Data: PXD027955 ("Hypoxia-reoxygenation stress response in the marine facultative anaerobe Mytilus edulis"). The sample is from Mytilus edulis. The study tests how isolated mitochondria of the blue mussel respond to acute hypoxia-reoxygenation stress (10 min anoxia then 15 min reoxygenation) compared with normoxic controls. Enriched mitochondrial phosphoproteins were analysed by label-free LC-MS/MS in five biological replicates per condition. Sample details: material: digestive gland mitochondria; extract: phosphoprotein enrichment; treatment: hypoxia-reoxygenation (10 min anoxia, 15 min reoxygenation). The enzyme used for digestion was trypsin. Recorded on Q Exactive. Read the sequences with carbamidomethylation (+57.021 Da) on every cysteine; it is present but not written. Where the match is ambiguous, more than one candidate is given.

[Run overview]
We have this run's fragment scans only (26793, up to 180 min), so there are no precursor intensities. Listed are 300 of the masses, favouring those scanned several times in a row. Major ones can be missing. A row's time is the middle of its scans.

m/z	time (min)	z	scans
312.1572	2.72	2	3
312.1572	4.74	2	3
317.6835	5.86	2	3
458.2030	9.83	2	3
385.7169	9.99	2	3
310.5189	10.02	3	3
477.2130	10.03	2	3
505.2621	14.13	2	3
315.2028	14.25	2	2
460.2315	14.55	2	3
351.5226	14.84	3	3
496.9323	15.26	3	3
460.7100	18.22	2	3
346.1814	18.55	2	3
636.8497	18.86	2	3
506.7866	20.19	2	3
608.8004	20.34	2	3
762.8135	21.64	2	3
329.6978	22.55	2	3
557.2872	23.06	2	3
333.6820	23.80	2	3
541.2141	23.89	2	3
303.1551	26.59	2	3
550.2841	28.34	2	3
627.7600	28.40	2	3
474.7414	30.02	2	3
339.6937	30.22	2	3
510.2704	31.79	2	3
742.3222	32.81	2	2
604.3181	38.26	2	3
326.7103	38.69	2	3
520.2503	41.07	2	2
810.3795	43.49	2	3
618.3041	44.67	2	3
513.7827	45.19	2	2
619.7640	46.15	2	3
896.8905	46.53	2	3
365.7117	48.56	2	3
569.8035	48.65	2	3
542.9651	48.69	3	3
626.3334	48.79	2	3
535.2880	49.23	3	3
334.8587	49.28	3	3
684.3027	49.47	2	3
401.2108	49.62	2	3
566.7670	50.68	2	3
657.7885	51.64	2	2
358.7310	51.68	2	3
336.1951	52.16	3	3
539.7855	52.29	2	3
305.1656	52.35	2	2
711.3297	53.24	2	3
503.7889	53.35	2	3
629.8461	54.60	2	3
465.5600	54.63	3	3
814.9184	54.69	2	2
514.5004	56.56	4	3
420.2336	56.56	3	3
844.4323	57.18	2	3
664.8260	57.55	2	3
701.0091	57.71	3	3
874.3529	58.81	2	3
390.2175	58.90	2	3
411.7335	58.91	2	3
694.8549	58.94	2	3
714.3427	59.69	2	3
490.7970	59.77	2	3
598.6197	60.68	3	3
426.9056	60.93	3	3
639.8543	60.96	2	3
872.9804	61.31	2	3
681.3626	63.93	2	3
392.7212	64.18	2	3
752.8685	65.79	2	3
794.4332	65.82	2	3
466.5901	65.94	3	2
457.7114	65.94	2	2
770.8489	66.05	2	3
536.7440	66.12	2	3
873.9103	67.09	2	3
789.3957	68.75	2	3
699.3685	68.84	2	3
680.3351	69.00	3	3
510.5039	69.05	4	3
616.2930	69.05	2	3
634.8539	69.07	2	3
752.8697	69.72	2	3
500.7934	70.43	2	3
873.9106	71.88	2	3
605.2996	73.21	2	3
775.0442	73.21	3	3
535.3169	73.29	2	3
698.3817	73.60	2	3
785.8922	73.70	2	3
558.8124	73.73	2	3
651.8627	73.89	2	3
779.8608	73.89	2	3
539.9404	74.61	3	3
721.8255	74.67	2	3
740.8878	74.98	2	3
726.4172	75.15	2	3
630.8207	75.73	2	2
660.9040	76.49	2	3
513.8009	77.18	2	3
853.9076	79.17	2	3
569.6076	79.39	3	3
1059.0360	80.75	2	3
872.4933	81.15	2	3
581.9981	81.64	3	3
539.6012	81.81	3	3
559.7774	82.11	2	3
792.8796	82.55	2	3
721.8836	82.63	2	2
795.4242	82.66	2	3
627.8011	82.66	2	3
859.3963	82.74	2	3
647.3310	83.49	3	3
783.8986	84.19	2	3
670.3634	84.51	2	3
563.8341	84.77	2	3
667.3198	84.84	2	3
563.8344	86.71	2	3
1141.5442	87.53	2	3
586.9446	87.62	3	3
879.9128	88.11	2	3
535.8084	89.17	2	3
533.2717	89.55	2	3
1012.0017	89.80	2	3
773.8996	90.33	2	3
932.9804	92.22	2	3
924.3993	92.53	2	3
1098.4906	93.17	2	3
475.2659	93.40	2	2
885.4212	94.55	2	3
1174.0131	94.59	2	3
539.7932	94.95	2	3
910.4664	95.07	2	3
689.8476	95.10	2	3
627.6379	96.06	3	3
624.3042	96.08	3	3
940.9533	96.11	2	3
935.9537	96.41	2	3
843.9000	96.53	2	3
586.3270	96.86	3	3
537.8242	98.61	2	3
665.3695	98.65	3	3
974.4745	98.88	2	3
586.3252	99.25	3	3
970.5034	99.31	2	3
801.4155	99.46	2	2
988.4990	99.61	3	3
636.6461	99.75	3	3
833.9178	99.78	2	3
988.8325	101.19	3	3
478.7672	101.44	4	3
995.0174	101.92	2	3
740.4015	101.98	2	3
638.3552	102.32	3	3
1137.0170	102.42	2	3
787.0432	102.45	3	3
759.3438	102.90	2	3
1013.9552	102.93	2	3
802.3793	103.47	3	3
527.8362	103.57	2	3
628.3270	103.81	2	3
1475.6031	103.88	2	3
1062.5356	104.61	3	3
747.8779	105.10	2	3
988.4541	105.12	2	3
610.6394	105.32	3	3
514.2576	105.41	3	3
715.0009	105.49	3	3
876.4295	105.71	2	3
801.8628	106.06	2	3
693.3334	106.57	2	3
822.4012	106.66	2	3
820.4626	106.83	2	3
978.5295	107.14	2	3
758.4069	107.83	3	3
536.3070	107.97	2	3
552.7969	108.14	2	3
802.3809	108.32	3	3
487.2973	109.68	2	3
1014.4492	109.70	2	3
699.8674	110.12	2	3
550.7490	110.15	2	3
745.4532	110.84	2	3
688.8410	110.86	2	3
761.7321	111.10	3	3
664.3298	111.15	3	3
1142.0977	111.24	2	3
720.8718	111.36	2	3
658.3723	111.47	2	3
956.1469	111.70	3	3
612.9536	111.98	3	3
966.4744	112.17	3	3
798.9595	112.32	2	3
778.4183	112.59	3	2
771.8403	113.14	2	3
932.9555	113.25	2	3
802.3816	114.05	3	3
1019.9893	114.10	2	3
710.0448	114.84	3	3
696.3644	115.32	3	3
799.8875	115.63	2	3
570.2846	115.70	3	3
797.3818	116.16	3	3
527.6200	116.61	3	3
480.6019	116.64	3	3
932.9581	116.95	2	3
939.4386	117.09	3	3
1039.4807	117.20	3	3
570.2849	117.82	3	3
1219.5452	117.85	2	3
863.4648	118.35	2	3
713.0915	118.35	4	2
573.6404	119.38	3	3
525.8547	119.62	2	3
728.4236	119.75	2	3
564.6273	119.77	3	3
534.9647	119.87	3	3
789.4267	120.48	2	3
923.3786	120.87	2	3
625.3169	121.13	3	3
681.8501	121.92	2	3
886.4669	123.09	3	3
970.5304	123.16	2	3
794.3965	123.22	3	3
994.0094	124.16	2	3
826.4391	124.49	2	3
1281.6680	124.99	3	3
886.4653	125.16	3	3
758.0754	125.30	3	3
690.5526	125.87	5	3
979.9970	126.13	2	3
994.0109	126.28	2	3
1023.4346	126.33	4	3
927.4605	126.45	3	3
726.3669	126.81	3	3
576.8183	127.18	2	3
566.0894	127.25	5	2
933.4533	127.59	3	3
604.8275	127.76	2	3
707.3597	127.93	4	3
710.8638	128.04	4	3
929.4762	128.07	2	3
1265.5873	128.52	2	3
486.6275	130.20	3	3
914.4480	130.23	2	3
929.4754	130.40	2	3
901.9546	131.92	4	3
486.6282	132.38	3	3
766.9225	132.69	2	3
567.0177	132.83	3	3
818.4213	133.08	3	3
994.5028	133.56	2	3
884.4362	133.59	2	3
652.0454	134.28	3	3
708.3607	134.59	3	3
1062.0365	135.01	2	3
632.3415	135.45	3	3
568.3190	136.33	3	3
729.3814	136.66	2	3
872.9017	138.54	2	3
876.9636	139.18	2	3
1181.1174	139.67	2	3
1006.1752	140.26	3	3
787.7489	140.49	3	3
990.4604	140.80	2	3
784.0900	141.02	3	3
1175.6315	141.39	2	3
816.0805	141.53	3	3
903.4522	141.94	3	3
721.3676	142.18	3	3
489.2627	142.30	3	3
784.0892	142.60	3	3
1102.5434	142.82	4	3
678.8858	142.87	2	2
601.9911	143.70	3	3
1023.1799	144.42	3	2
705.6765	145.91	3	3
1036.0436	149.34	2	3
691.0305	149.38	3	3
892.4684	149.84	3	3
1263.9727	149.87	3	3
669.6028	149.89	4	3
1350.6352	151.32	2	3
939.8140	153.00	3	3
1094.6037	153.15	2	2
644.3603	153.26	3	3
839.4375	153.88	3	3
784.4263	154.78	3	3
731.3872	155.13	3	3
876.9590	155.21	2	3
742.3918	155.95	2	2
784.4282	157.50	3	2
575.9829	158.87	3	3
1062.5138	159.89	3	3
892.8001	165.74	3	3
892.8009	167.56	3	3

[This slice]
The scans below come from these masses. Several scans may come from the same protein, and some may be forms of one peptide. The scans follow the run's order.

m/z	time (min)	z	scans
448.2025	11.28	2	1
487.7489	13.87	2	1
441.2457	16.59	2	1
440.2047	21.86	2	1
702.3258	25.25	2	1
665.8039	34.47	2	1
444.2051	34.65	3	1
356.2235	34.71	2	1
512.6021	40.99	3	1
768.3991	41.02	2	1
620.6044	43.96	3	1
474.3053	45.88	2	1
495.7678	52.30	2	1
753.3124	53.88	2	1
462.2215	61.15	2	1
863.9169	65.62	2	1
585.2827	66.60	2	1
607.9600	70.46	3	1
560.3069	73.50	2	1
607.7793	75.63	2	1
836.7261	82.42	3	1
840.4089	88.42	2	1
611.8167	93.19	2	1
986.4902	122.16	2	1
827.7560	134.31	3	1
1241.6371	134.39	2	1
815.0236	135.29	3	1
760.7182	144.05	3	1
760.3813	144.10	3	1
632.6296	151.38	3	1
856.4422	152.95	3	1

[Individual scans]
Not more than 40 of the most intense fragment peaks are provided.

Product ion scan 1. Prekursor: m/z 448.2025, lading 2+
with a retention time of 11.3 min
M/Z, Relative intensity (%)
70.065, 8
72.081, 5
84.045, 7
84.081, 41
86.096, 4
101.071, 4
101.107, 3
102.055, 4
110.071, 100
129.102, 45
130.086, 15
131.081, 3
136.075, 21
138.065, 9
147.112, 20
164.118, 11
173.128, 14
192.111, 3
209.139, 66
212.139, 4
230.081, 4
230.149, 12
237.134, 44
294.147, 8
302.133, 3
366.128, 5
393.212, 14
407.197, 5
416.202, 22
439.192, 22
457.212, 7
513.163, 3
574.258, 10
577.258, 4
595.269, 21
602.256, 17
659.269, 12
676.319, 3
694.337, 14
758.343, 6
Candidates: {"HVSDYM[Oxidation]K": "very high"}
Peak identities:
147.112: y_1+
294.147: y_2+
457.212: y_3+
659.269: y_5+
758.343: y_6+
237.134: b_2+
439.192: b_4+
602.256: b_5+
129.102: y_1-H2O+
130.086: y_1-NH3+
230.149: y_2-CH4SO+
393.212: y_3-CH4SO+
595.269: y_5-CH4SO+
694.337: y_6-CH4SO+
209.139: a_2+
574.258: a_5+
416.202: precursor-CH4SO++
302.133: int VSD
366.128: int SDY
513.163: int SDYM[Oxidation]
72.081: imm. V
84.081: imm. K-NH3
101.107: imm. K
110.071: imm. H
136.075: imm. Y

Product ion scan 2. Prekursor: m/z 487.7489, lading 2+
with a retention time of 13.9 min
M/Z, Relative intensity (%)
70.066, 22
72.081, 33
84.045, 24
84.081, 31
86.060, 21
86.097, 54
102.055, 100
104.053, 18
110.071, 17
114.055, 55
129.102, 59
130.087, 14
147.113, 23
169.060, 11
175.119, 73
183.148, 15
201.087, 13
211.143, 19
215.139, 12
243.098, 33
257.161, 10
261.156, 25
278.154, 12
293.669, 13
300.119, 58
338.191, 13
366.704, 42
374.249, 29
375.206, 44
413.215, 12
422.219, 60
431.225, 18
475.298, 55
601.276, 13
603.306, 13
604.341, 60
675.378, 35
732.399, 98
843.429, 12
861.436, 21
Candidates: {"[Acetyl]-AEGAETAKR": "very high"}
Peak identities:
175.119: y_1+
374.249: y_3+
475.298: y_4+
604.341: y_5+
675.378: y_6+
338.191: y_6++
732.399: y_7+
366.704: y_7++
861.436: y_8+
431.225: y_8++
114.055: b_1+
243.098: b_2+
300.119: b_3+
293.669: y_5-H2O++
843.429: y_8-H2O+
422.219: y_8-H2O++
86.060: a_1+
201.087: int AE
84.045: imm. E-H2O
84.081: imm. K-NH3
102.055: imm. E

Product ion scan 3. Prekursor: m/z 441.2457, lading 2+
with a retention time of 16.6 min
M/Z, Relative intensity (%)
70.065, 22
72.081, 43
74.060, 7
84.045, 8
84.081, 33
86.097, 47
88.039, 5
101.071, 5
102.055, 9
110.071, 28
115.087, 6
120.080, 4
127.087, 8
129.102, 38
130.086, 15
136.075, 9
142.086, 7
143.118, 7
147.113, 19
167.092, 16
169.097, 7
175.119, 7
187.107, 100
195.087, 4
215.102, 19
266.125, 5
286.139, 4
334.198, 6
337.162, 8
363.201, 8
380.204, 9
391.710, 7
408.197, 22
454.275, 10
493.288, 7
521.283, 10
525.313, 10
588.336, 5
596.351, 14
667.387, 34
Candidates: {"VGHDVNLK": "very high"}
Peak identities:
147.113: y_1+
588.336: y_5+
363.201: y_6++
391.710: y_7++
130.086: y_1-NH3+
129.102: a_2+
72.081: imm. V
84.081: imm. K-NH3
86.097: imm. L/I
88.039: imm. D
110.071: imm. H

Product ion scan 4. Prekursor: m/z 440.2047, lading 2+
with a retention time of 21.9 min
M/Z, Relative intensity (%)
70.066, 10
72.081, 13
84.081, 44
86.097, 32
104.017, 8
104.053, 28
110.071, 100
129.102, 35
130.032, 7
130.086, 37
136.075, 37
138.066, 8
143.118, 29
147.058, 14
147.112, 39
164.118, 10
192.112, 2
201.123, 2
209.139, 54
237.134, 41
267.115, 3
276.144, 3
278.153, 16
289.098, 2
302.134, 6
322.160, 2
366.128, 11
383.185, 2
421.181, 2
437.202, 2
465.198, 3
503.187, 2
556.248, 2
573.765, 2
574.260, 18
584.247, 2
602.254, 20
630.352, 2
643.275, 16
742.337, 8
Relative to scan 1, this peptide measures about 16.00 Da lighter. Shared peaks include that scan's b_2+, b_5+ and y_1+. Shifted by that mass: that scan's y_2+ to 278.153, y_5+ to 643.275, y_6+ to 742.337.
Candidates: {"HVSDYMK": "very high"}
Peak identities:
147.112: y_1+
278.153: y_2+
556.248: y_4+
643.275: y_5+
742.337: y_6+
237.134: b_2+
602.254: b_5+
129.102: y_1-H2O+
130.086: y_1-NH3+
421.181: b_4-H2O+
584.247: b_5-H2O+
209.139: a_2+
574.260: a_5+
302.134: int VSD
366.128: int SDY
465.198: int VSDY
72.081: imm. V
84.081: imm. K-NH3
104.053: imm. M
110.071: imm. H
136.075: imm. Y

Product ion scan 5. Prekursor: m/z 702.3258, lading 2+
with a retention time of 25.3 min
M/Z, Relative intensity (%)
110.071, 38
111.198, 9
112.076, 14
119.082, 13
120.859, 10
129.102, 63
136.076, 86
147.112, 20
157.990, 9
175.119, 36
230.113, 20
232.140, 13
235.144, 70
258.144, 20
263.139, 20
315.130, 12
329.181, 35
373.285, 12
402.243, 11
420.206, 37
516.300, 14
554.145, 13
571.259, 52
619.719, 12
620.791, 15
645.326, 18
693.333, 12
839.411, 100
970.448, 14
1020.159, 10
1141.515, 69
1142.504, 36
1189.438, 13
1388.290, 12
Candidates: {"YVGNMHGNEAVGR": "very high"}
Peak identities:
175.119: y_1+
232.140: y_2+
402.243: y_4+
645.326: y_6+
839.411: y_8+
420.206: y_8++
970.448: y_9+
1141.515: y_11+
571.259: y_11++
620.791: y_12++
263.139: b_2+
235.144: a_2+
693.333: precursor-H2O++
315.130: int NEA
110.071: imm. H
136.076: imm. Y

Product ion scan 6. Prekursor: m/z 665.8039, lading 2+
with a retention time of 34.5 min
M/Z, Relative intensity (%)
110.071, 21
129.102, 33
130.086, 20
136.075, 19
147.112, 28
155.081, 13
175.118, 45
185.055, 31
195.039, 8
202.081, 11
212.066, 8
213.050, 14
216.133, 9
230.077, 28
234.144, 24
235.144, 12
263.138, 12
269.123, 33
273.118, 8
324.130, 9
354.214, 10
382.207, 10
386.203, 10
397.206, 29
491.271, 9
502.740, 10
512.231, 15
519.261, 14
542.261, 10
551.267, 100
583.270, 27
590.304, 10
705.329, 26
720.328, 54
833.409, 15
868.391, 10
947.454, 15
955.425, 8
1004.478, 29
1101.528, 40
Candidates: {"DNPGNLHADYSK": "very high"}
Peak identities:
147.112: y_1+
234.144: y_2+
397.206: y_3+
512.231: y_4+
583.270: y_5+
720.328: y_6+
833.409: y_7+
947.454: y_8+
1004.478: y_9+
502.740: y_9++
1101.528: y_10+
551.267: y_10++
230.077: b_2+
129.102: y_1-H2O+
130.086: y_1-NH3+
216.133: y_2-H2O+
542.261: y_10-H2O++
212.066: b_2-H2O+
213.050: b_2-NH3+
202.081: a_2+
155.081: int PG
269.123: int NPG
324.130: int HAD
382.207: int PGNL
519.261: int PGNLH
590.304: int PGNLHA
110.071: imm. H
136.075: imm. Y

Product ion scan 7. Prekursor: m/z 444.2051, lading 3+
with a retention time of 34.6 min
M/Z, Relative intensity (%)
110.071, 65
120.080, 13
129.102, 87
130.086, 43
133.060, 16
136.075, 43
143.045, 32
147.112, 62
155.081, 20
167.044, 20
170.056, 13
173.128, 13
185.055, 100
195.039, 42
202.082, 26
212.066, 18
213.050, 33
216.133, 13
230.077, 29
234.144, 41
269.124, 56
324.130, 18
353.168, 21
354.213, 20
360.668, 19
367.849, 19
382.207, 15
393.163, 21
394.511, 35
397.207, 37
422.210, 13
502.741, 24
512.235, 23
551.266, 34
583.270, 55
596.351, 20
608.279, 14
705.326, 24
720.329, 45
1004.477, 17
Same neutral mass as scan 6, at another charge and at about the same time. Shared peaks include that scan's y_2+, y_3+, y_4+, y_5+, y_6+, y_9+, y_9++ and y_10++.
Candidates: {"DNPGNLHADYSK": "very high"}
Peak identities:
147.112: y_1+
234.144: y_2+
397.207: y_3+
512.235: y_4+
583.270: y_5+
720.329: y_6+
360.668: y_6++
1004.477: y_9+
502.741: y_9++
551.266: y_10++
367.849: y_10+++
230.077: b_2+
129.102: y_1-H2O+
130.086: y_1-NH3+
216.133: y_2-H2O+
212.066: b_2-H2O+
213.050: b_2-NH3+
202.082: a_2+
155.081: int PG
269.124: int NPG
324.130: int HAD
382.207: int PGNL
422.210: int GNLH
110.071: imm. H
136.075: imm. Y

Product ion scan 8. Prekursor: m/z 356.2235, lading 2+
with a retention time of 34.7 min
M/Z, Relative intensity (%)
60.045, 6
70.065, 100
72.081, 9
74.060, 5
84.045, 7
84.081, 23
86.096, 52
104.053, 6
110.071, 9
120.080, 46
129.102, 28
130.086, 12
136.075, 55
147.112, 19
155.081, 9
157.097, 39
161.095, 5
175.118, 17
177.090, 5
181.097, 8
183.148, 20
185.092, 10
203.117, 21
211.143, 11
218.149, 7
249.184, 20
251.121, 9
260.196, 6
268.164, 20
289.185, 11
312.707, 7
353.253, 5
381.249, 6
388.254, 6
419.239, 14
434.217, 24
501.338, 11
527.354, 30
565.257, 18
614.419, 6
Candidates: {"SPPGLLK": "high"}
Peak identities:
147.112: y_1+
260.196: y_2+
527.354: y_5+
312.707: y_6++
185.092: b_2+
129.102: y_1-H2O+
130.086: y_1-NH3+
60.045: a_1+
157.097: a_2+
268.164: int PGL
381.249: int PGLL
70.065: imm. P
84.081: imm. K-NH3
86.096: imm. L/I

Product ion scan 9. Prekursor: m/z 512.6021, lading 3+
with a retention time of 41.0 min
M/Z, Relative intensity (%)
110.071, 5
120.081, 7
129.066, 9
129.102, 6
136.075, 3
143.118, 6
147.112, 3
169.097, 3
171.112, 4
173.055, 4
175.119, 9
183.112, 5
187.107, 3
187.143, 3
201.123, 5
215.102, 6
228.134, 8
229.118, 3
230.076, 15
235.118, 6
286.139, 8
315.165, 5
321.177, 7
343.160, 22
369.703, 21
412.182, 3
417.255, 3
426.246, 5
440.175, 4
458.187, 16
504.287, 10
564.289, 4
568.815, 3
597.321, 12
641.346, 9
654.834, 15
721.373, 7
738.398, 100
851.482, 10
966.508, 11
Candidates: {"GAVDGGLDIPHSNKR": "very high"}
Peak identities:
175.119: y_1+
417.255: y_3+
504.287: y_4+
641.346: y_5+
321.177: y_5++
738.398: y_6+
369.703: y_6++
851.482: y_7+
426.246: y_7++
966.508: y_8+
568.815: y_10++
597.321: y_11++
654.834: y_12++
129.066: b_2+
228.134: b_3+
343.160: b_4+
721.373: y_6-NH3+
315.165: a_4+
143.118: int AV-CO
171.112: int AV
173.055: int DG
187.107: int VD-CO
201.123: int LD-CO
215.102: int VD
229.118: int LD
230.076: int DGG
235.118: int PH
286.139: int AVD
564.289: int PHSNK
110.071: imm. H

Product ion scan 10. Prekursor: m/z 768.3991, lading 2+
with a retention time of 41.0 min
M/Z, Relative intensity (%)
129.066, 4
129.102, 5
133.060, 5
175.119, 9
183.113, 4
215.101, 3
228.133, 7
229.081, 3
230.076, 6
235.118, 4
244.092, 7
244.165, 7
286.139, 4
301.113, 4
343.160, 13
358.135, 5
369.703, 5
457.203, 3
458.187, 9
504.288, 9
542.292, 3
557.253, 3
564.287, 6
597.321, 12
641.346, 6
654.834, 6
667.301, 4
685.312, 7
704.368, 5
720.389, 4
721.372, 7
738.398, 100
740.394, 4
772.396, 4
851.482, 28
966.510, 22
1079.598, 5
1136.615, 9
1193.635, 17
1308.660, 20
Same neutral mass as scan 9, at another charge and at about the same time. Recurring here: that scan's y_1+, y_4+, y_5+, y_6+, y_7+, y_8+, y_11++ and y_12++.
Candidates: {"GAVDGGLDIPHSNKR": "very high"}
Peak identities:
175.119: y_1+
504.288: y_4+
641.346: y_5+
738.398: y_6+
851.482: y_7+
966.510: y_8+
1079.598: y_9+
1136.615: y_10+
1193.635: y_11+
597.321: y_11++
1308.660: y_12+
654.834: y_12++
704.368: y_13++
129.066: b_2+
228.133: b_3+
343.160: b_4+
457.203: b_6+
685.312: b_8+
720.389: y_6-H2O+
721.372: y_6-NH3+
667.301: b_8-H2O+
215.101: int VD
230.076: int DGG
235.118: int PH
286.139: int AVD
564.287: int PHSNK

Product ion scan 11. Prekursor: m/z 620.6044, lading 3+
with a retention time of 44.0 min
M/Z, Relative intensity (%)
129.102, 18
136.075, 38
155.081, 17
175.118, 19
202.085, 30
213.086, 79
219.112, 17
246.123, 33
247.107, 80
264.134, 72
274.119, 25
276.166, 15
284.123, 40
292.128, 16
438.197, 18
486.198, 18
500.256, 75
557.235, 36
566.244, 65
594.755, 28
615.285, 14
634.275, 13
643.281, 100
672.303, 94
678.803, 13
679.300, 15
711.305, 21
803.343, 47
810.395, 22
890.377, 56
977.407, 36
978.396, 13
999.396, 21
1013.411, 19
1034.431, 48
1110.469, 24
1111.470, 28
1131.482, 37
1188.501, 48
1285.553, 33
Candidates: {"QYPDAPGPGSSMGDSHTR": "very high"}
Peak identities:
175.118: y_1+
276.166: y_2+
500.256: y_4+
615.285: y_5+
803.343: y_7+
890.377: y_8+
977.407: y_9+
1034.431: y_10+
1131.482: y_11+
566.244: y_11++
594.755: y_12++
1285.553: y_13+
643.281: y_13++
678.803: y_14++
292.128: b_2+
672.303: b_6+
1188.501: b_12+
634.275: y_13-H2O++
274.119: b_2-H2O+
486.198: b_4-H2O+
557.235: b_5-H2O+
711.305: b_7-H2O+
264.134: a_2+
155.081: int PG
213.086: int PD
284.123: int PDA
438.197: int PDAPG
136.075: imm. Y
679.300: y_14++ iso1

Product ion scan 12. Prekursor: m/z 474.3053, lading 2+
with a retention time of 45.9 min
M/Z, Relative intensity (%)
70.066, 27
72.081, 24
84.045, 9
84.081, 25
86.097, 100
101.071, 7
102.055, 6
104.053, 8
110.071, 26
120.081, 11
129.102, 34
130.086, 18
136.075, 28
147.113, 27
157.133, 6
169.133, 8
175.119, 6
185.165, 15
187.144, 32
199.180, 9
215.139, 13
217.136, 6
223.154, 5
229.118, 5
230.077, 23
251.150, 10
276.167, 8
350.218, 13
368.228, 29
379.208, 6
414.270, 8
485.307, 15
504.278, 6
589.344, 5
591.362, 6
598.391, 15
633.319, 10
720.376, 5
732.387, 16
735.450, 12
Candidates: {"LVHLAGPLK": "very high"}
Peak identities:
147.113: y_1+
414.270: y_4+
485.307: y_5+
598.391: y_6+
735.450: y_7+
368.228: y_7++
350.218: b_3+
591.362: b_6+
129.102: y_1-H2O+
130.086: y_1-NH3+
185.165: a_2+
223.154: int HL-CO
251.150: int HL
379.208: int HLAG
70.066: imm. P
72.081: imm. V
84.081: imm. K-NH3
86.097: imm. L/I
110.071: imm. H

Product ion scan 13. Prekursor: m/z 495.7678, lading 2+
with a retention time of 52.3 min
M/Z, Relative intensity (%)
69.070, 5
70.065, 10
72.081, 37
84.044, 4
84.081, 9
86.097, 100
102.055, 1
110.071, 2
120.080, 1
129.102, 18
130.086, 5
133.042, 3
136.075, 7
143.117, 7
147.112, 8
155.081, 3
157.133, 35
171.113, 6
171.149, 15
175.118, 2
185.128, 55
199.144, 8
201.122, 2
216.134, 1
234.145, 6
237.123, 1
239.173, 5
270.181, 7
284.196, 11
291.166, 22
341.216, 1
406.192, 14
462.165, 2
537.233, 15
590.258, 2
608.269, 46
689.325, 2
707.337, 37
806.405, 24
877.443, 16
Candidates: {"IAVVAMDGSK": "very high"}
Peak identities:
147.112: y_1+
234.145: y_2+
291.166: y_3+
406.192: y_4+
537.233: y_5+
608.269: y_6+
707.337: y_7+
806.405: y_8+
877.443: y_9+
185.128: b_2+
284.196: b_3+
129.102: y_1-H2O+
130.086: y_1-NH3+
216.134: y_2-H2O+
590.258: y_6-H2O+
689.325: y_7-H2O+
157.133: a_2+
143.117: int AV-CO
171.113: int AV
171.149: int VV-CO
199.144: int VV
270.181: int AVV
341.216: int AVVA
72.081: imm. V
84.081: imm. K-NH3
86.097: imm. L/I

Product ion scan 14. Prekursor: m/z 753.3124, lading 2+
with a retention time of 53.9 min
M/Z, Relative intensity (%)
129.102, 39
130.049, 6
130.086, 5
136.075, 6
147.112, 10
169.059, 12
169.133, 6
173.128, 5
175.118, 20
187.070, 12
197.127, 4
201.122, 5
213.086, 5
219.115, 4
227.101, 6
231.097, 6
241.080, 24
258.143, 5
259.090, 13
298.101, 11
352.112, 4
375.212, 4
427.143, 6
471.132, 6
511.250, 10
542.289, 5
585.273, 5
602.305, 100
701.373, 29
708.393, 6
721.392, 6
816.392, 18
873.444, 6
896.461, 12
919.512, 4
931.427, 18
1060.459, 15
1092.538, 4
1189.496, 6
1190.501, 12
Candidates: unknown

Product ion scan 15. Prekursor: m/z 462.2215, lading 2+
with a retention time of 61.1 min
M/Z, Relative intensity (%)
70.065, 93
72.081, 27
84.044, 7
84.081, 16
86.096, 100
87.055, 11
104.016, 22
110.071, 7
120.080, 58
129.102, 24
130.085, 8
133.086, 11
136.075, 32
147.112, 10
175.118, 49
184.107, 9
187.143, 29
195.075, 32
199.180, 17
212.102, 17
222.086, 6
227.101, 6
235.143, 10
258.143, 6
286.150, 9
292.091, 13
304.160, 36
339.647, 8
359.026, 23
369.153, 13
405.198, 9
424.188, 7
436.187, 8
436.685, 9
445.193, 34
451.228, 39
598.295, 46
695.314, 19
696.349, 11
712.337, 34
Candidates: {"NPNFFER": "very high"}
Peak identities:
175.118: y_1+
304.160: y_2+
451.228: y_3+
598.295: y_4+
712.337: y_5+
405.198: y_6++
212.102: b_2+
286.150: y_2-H2O+
695.314: y_5-NH3+
195.075: b_2-NH3+
87.055: a_1+
184.107: a_2+
424.188: int FFE
70.065: imm. P
84.044: imm. E-H2O
120.080: imm. F

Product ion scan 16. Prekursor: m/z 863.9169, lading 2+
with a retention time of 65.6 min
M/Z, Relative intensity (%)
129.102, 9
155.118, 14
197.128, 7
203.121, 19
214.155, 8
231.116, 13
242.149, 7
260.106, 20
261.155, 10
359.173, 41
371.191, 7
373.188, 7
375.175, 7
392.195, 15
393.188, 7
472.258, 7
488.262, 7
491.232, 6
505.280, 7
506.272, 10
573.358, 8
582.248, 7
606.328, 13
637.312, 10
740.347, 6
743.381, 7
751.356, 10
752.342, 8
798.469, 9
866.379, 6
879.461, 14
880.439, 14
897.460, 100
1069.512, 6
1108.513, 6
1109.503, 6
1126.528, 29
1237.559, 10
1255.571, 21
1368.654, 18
Candidates: {"VMQLEGGDPGHTIMNK": "very high"}
Peak identities:
261.155: y_2+
392.195: y_3+
505.280: y_4+
606.328: y_5+
743.381: y_6+
897.460: y_8+
1069.512: y_10+
1126.528: y_11+
1255.571: y_12+
1368.654: y_13+
231.116: b_2+
359.173: b_3+
472.258: b_4+
129.102: y_1-H2O+
880.439: y_8-NH3+
1108.513: y_11-H2O+
1109.503: y_11-NH3+
1237.559: y_12-H2O+
740.347: y_14-NH3++
203.121: a_2+
214.155: int QL-CO
242.149: int QL
260.106: int MQ
371.191: int QLE
373.188: int MQL
393.188: int PGHT
506.272: int PGHTI
637.312: int PGHTIM

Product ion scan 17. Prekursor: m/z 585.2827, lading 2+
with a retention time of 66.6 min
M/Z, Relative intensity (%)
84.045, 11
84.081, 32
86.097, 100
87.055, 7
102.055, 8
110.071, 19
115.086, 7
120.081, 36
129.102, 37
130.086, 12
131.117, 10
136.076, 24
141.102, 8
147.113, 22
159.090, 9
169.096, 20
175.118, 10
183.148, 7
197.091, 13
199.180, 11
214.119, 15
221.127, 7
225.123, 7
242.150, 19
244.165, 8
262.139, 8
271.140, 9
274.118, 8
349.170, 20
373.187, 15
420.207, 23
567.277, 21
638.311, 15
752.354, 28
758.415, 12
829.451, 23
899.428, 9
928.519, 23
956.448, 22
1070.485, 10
Candidates: {"VNGFNAFASDK": "very high"}
Peak identities:
147.113: y_1+
262.139: y_2+
349.170: y_3+
420.207: y_4+
567.277: y_5+
638.311: y_6+
752.354: y_7+
899.428: y_8+
956.448: y_9+
1070.485: y_10+
214.119: b_2+
271.140: b_3+
129.102: y_1-H2O+
130.086: y_1-NH3+
197.091: b_2-NH3+
84.081: imm. K-NH3
87.055: imm. N
120.081: imm. F

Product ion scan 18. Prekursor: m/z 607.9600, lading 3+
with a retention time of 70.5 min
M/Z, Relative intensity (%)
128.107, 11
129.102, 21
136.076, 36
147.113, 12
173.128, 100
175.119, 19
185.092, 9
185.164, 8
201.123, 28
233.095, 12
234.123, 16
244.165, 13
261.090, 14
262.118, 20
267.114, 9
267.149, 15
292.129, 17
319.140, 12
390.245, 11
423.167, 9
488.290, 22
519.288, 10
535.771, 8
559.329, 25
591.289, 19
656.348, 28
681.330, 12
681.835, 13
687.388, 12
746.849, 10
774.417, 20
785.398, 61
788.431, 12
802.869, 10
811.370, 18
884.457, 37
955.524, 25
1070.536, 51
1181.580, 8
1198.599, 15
Candidates: {"TVEMYQWVEHESKR": "very high"}
Peak identities:
175.119: y_1+
390.245: y_3+
519.288: y_4+
656.348: y_5+
884.457: y_7+
1070.536: y_8+
535.771: y_8++
1198.599: y_9+
681.330: y_10++
746.849: y_11++
811.370: y_12++
201.123: b_2+
591.289: y_9-NH3++
173.128: a_2+
233.095: int EM-CO
261.090: int EM
292.129: int YQ
423.167: int MYQ
136.076: imm. Y
681.835: y_10++ iso1

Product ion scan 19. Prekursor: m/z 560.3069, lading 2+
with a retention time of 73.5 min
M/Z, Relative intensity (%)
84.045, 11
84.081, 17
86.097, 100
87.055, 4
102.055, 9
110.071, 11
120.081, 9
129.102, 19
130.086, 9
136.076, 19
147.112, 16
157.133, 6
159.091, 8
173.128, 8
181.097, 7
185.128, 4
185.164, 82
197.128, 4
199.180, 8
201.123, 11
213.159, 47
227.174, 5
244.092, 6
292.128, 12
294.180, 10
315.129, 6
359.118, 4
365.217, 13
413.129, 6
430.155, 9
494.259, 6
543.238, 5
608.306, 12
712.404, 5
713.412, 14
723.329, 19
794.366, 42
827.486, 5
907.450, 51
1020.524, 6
Candidates: {"VLLADNEAFK": "very high"}
Peak identities:
147.112: y_1+
294.180: y_2+
365.217: y_3+
494.259: y_4+
608.306: y_5+
723.329: y_6+
794.366: y_7+
907.450: y_8+
1020.524: y_9+
213.159: b_2+
129.102: y_1-H2O+
130.086: y_1-NH3+
185.164: a_2+
157.133: int LA-CO
185.128: int LA
199.180: int LL-CO
227.174: int LL
244.092: int NE
315.129: int NEA
359.118: int DNE
430.155: int ADNE
84.045: imm. E-H2O
84.081: imm. K-NH3
86.097: imm. L/I
87.055: imm. N
102.055: imm. E
120.081: imm. F

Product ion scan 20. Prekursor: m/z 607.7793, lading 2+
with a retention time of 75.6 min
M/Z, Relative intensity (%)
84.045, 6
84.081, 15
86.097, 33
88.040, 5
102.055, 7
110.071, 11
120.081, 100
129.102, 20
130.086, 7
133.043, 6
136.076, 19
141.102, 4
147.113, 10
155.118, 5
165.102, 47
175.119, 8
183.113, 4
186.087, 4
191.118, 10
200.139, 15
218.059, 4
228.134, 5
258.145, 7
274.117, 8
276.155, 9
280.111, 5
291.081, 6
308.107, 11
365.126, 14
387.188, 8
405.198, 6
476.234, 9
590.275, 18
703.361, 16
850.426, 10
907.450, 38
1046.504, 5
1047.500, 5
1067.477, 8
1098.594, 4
Candidates: {"FCGFLNAEEK": "very high"}
Peak identities:
147.113: y_1+
276.155: y_2+
405.198: y_3+
476.234: y_4+
590.275: y_5+
703.361: y_6+
850.426: y_7+
907.450: y_8+
1067.477: y_9+
308.107: b_2+
365.126: b_3+
129.102: y_1-H2O+
130.086: y_1-NH3+
258.145: y_2-H2O+
387.188: y_3-H2O+
280.111: a_2+
186.087: int NA
200.139: int LN-CO
218.059: int CG
228.134: int LN
84.045: imm. E-H2O
84.081: imm. K-NH3
86.097: imm. L/I
102.055: imm. E
120.081: imm. F
133.043: imm. C(cam)

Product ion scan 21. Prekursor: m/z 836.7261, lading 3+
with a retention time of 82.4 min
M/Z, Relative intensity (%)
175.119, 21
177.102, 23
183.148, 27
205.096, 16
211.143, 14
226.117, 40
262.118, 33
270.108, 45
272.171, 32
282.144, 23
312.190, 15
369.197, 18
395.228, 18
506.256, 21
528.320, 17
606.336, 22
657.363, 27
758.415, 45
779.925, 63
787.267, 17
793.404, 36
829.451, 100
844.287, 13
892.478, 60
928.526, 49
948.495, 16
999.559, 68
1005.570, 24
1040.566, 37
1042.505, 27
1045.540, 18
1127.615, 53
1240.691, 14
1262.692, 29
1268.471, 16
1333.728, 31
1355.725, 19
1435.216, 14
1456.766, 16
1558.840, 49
Candidates: {"GFGYGPDENDTDIQAVATEQKPR": "very high"}
Peak identities:
175.119: y_1+
272.171: y_2+
528.320: y_4+
657.363: y_5+
758.415: y_6+
829.451: y_7+
928.526: y_8+
999.559: y_9+
1127.615: y_10+
1240.691: y_11+
1355.725: y_12+
1456.766: y_13+
1042.505: y_19++
205.096: b_2+
262.118: b_3+
1268.471: b_12+
177.102: a_2+
270.108: int GPD

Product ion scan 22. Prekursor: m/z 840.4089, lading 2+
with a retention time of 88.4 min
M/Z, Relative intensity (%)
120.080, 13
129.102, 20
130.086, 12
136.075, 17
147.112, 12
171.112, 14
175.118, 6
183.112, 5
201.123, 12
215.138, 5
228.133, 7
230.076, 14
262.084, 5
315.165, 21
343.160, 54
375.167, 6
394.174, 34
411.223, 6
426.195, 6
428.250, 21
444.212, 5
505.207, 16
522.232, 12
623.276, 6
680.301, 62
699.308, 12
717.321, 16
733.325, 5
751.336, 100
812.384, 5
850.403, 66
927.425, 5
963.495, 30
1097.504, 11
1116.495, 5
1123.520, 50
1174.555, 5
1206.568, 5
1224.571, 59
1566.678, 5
Candidates: {"IGGDITCLVAGTQCSK": "very high"}
Peak identities:
147.112: y_1+
394.174: y_3+
522.232: y_4+
623.276: y_5+
680.301: y_6+
751.336: y_7+
850.403: y_8+
963.495: y_9+
1123.520: y_10+
1224.571: y_11+
171.112: b_2+
228.133: b_3+
343.160: b_4+
717.321: b_7+
129.102: y_1-H2O+
130.086: y_1-NH3+
505.207: y_4-NH3+
733.325: y_7-H2O+
699.308: b_7-H2O+
315.165: a_4+
215.138: int IT
230.076: int GGD
262.084: int TC
375.167: int ITC

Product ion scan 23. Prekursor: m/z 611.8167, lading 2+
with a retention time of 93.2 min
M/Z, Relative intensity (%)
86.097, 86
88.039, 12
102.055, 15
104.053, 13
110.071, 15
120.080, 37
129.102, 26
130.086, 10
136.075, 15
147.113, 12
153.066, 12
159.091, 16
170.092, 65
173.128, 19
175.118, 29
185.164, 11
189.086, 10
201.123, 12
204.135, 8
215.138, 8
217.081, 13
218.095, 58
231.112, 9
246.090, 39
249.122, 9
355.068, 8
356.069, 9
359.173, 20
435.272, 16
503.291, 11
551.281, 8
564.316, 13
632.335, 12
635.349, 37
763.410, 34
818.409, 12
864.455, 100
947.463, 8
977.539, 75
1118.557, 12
Candidates: {"NMLTQAELFR": "very high"}
Peak identities:
175.118: y_1+
435.272: y_3+
564.316: y_4+
635.349: y_5+
763.410: y_6+
864.455: y_7+
977.539: y_8+
246.090: b_2+
359.173: b_3+
218.095: a_2+
215.138: int LT
86.097: imm. L/I
102.055: imm. E
104.053: imm. M
120.080: imm. F

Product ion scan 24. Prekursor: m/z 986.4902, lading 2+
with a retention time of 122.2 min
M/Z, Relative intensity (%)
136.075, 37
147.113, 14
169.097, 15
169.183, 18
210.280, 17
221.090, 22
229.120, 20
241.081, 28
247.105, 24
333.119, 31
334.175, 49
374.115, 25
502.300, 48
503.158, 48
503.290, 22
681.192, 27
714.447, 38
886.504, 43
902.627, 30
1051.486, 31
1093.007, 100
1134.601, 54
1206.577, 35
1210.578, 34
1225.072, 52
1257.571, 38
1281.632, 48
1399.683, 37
Candidates: {"YGIIDEM[Oxidation]FTGDVINAGIK": "high"}
Peak identities:
147.113: y_1+
502.300: y_5+
714.447: y_7+
886.504: y_9+
1134.601: y_11+
1281.632: y_12+
221.090: b_2+
334.175: b_3+
136.075: imm. Y

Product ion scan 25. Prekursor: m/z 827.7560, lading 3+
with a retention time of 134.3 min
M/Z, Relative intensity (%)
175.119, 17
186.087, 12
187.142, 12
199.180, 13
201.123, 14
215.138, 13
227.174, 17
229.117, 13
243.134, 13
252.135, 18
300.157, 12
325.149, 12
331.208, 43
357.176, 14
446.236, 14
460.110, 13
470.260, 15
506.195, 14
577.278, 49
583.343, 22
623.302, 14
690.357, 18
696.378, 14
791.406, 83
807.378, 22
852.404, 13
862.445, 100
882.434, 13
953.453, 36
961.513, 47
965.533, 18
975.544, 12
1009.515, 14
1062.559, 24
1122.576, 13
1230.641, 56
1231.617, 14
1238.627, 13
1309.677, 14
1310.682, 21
Candidates: {"LLENIYSTETSPATVATIMDVGR": "very high"}
Peak identities:
175.119: y_1+
331.208: y_3+
446.236: y_4+
577.278: y_5+
690.357: y_6+
791.406: y_7+
862.445: y_8+
961.513: y_9+
1062.559: y_10+
1230.641: y_12+
227.174: b_2+
470.260: b_4+
583.343: b_5+
199.180: a_2+
187.142: int TI-CO
201.123: int TV
215.138: int TI
243.134: int LE
357.176: int LEN

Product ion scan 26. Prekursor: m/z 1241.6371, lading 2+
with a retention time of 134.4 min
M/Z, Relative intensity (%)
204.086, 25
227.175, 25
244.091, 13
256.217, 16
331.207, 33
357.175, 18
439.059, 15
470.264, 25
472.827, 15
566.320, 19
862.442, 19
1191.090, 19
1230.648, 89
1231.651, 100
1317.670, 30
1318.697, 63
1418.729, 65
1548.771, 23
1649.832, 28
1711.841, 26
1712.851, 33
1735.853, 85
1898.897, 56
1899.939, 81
Candidates: {"LLENIYSTETSPATVATIMDVGR as its M+1 isotope": "high"}
Peak identities:
331.207: y_3+
862.442: y_8+
1230.648: y_12+
1317.670: y_13+
1418.729: y_14+
1735.853: y_17+
1898.897: y_18+
227.175: b_2+
470.264: b_4+
566.320: b_5-NH3+
244.091: int EN
357.175: int LEN
1231.651: y_12+ iso1

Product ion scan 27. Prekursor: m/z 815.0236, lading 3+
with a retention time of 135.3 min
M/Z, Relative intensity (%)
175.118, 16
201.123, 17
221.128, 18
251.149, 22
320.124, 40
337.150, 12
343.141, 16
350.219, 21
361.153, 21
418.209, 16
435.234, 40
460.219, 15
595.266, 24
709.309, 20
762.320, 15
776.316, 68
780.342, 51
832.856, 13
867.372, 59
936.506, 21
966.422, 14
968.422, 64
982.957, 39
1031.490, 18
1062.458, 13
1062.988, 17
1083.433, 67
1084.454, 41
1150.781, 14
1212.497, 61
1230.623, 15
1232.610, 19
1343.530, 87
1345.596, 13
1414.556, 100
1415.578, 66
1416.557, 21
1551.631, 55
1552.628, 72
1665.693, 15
Candidates: {"DGFCSIVLHAMEDTSANCPYR": "very high"}
Peak identities:
175.118: y_1+
435.234: y_3+
595.266: y_4+
709.309: y_5+
780.342: y_6+
867.372: y_7+
968.422: y_8+
1083.433: y_9+
1212.497: y_10+
1343.530: y_11+
1414.556: y_12+
1551.631: y_13+
776.316: y_13++
832.856: y_14++
1062.458: y_18++
320.124: b_3+
418.209: y_3-NH3+
201.123: int SI
251.149: int LH
343.141: int CSI-H2O
350.219: int VLH
361.153: int CSI
460.219: int CSIV
1552.628: y_13+ iso1

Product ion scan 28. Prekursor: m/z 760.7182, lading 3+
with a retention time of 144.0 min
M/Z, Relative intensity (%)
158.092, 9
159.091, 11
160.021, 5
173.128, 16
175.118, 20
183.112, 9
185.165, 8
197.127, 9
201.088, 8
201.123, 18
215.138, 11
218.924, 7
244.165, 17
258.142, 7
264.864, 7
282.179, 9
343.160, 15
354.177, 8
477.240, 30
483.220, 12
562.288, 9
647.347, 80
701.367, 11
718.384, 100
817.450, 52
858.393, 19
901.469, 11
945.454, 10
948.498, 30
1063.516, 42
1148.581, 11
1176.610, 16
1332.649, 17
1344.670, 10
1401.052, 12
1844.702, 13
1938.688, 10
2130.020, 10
Candidates: {"VTVSSPGAQEFLDMVAGIQSSR as its M+1 isotope": "high"}
Peak identities:
175.118: y_1+
477.240: y_4+
647.347: y_6+
718.384: y_7+
817.450: y_8+
948.498: y_9+
1063.516: y_10+
1176.610: y_11+
201.123: b_2+
158.092: y_1-NH3+
183.112: b_2-H2O+
282.179: b_3-H2O+
173.128: a_2+
354.177: int PGAQ
483.220: int PGAQE

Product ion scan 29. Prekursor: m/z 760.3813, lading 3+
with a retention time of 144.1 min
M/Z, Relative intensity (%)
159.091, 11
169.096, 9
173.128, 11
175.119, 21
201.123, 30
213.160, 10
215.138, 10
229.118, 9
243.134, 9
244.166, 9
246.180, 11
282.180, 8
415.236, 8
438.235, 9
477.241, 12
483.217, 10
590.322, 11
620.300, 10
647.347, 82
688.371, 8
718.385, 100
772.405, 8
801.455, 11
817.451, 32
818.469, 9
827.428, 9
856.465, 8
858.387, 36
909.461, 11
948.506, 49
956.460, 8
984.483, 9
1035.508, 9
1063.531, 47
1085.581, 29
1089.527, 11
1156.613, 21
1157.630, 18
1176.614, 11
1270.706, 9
Candidates: {"VTVSSPGAQEFLDMVAGIQSSR": "very high"}
Peak identities:
175.119: y_1+
477.241: y_4+
590.322: y_5+
647.347: y_6+
718.385: y_7+
817.451: y_8+
948.506: y_9+
1063.531: y_10+
1176.614: y_11+
201.123: b_2+
827.428: b_9+
956.460: b_10+
282.180: b_3-H2O+
173.128: a_2+
229.118: int LD
483.217: int PGAQE

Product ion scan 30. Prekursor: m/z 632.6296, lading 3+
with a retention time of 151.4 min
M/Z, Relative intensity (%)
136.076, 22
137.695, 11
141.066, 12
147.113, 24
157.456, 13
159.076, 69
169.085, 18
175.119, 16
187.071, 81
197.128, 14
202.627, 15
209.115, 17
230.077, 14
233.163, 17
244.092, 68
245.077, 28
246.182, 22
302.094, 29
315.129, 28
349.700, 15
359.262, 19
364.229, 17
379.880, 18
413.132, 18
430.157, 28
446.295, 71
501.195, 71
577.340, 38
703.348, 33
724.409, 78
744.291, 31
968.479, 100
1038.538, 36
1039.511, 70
Candidates: {"DADQADQIADEFMSLVK": "very high"}
Peak identities:
147.113: y_1+
246.182: y_2+
359.262: y_3+
446.295: y_4+
577.340: y_5+
724.409: y_6+
968.479: y_8+
1039.511: y_9+
187.071: b_2+
302.094: b_3+
430.157: b_4+
501.195: b_5+
744.291: b_7+
413.132: b_4-NH3+
159.076: a_2+
244.092: int DQ
245.077: int DE
315.129: int ADQ

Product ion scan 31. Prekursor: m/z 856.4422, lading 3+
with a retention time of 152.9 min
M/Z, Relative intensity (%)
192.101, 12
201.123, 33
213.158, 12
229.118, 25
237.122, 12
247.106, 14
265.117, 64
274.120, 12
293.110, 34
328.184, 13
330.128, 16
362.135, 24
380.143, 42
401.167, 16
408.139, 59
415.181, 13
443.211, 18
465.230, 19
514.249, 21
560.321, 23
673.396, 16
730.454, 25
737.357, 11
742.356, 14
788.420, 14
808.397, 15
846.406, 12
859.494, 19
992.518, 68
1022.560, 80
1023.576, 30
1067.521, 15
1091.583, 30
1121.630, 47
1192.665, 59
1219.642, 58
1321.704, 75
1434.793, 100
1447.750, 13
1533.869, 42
Candidates: {"YEDLADVDLVIEAVYENLSLKR": "high"}
Peak identities:
730.454: y_6+
859.494: y_7+
1022.560: y_8+
1121.630: y_9+
1192.665: y_10+
1321.704: y_11+
1434.793: y_12+
1533.869: y_13+
293.110: b_2+
408.139: b_3+
265.117: a_2+
380.143: a_3+
201.123: int LS
213.158: int LV
229.118: int DL
328.184: int VDL
330.128: int DVD
401.167: int ADVD
415.181: int DLAD
443.211: int DVDL
Probable second peptide in the scan: YTDIGAVGFDLWQVK [z=2] - y_4+ 560.321, y_5+ 673.396, y_8+ 992.518, y_9+ 1091.583, y_11+ 1219.642, y_13+ 1447.750

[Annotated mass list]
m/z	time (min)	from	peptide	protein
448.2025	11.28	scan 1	HVSDYM[Oxidation]K	RP-L5e (A0A8S3U208)
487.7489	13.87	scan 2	[Acetyl]-AEGAETAKR	UspA domain-containing protein (A0A8S3UYX3)
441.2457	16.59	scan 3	VGHDVNLK	CFAP44 (A0A8S3U6V3)
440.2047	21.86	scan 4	HVSDYMK	RP-L5e (A0A8S3U208)
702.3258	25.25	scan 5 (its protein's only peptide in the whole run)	YVGNMHGNEAVGR	CPM (A0A8S3PYF5) (rests on one peptide)
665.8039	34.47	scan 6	DNPGNLHADYSK	Pleckstrin homology domain-containing family A member 1 (A0A8S3PTU4)
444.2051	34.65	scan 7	DNPGNLHADYSK	Pleckstrin homology domain-containing family A member 1 (A0A8S3PTU4)
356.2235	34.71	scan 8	SPPGLLK	Polypeptide N-acetylgalactosaminyltransferase (A0A8S3VJ61)
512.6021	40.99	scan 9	GAVDGGLDIPHSNKR	RP-L5e (A0A8S3U208)
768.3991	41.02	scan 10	GAVDGGLDIPHSNKR	RP-L5e (A0A8S3U208)
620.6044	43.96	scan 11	QYPDAPGPGSSMGDSHTR	Transmembrane protein 43 (A0A8S3QMJ4)
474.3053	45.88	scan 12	LVHLAGPLK	Transmembrane protein 43 (A0A8S3QMJ4)
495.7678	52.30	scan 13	IAVVAMDGSK	UspA domain-containing protein (A0A8S3UYX3)
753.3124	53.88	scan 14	no label	-
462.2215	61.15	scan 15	NPNFFER	Transmembrane protein 43 (A0A8S3QMJ4)
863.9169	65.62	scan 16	VMQLEGGDPGHTIMNK	UspA domain-containing protein (A0A8S3UYX3)
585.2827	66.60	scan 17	VNGFNAFASDK	Polypeptide N-acetylgalactosaminyltransferase (A0A8S3VJ61)
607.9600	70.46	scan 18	TVEMYQWVEHESKR	Transmembrane protein 43 (A0A8S3QMJ4)
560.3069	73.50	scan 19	VLLADNEAFK	FixB (A0A8S3U590)
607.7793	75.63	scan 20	FCGFLNAEEK	Pleckstrin homology domain-containing family A member 1 (A0A8S3PTU4)
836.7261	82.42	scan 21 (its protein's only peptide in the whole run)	GFGYGPDENDTDIQAVATEQKPR	RRAGC_D (A0A8S3PP47) (rests on one peptide)
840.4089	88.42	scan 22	IGGDITCLVAGTQCSK	FixB (A0A8S3U590)
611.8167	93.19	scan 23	NMLTQAELFR	Aminomethyltransferase (A0A8S3QDV7)
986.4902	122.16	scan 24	YGIIDEM[Oxidation]FTGDVINAGIK	Peroxisomal bifunctional enzyme (A0A8S3QAR5)
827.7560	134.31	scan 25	LLENIYSTETSPATVATIMDVGR	Peroxisomal bifunctional enzyme (A0A8S3QAR5)
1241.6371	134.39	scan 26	LLENIYSTETSPATVATIMDVGR as its M+1 isotope	Peroxisomal bifunctional enzyme (A0A8S3QAR5)
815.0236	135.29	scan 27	DGFCSIVLHAMEDTSANCPYR	Uncharacterized protein (A0A8S3T1X5)
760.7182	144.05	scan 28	VTVSSPGAQEFLDMVAGIQSSR as its M+1 isotope	GPSM2 (A0A8S3QCM1)
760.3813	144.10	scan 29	VTVSSPGAQEFLDMVAGIQSSR	GPSM2 (A0A8S3QCM1)
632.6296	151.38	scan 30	DADQADQIADEFMSLVK	Peroxisomal bifunctional enzyme (A0A8S3QAR5)
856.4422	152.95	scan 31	YEDLADVDLVIEAVYENLSLKR	Peroxisomal bifunctional enzyme (A0A8S3QAR5)

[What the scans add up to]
- Scans 1, 4, 9 and 10: 2 peptides of RP-L5e (MEDL_49987, A0A8S3U208). These scans cover residues 69-83 and 105-111 of its 339 residues.
- Scans 2, 13 and 16: 3 peptides of UspA domain-containing protein (MEDL_60916, A0A8S3UYX3). These scans cover residues 2-20 and 97-112 of its 156 residues.
- Scans 6, 7 and 20: 2 peptides of Pleckstrin homology domain-containing family A member 1 (MEDL_1645, A0A8S3PTU4). These scans cover residues 10-19 and 44-55 of its 335 residues.
- Scans 8 and 17: 2 peptides of Polypeptide N-acetylgalactosaminyltransferase (MEDL_68085, A0A8S3VJ61). These scans cover residues 108-118 and 170-176 of its 565 residues.
- Scans 11, 12, 15 and 18: 4 peptides of Transmembrane protein 43 (MEDL_10933, A0A8S3QMJ4). These scans cover residues 5-22, 28-34, 94-102 and 124-137 of its 391 residues.
- Scans 19 and 22: 2 peptides of FixB (MEDL_53655, A0A8S3U590). These scans cover residues 49-64 and 78-87 of its 417 residues.
- Scans 24, 25, 26, 30 and 31: 4 peptides of Peroxisomal bifunctional enzyme (MEDL_8554, A0A8S3QAR5). These scans cover residues 164-181, 203-219, 368-389 and 441-463 of its 717 residues.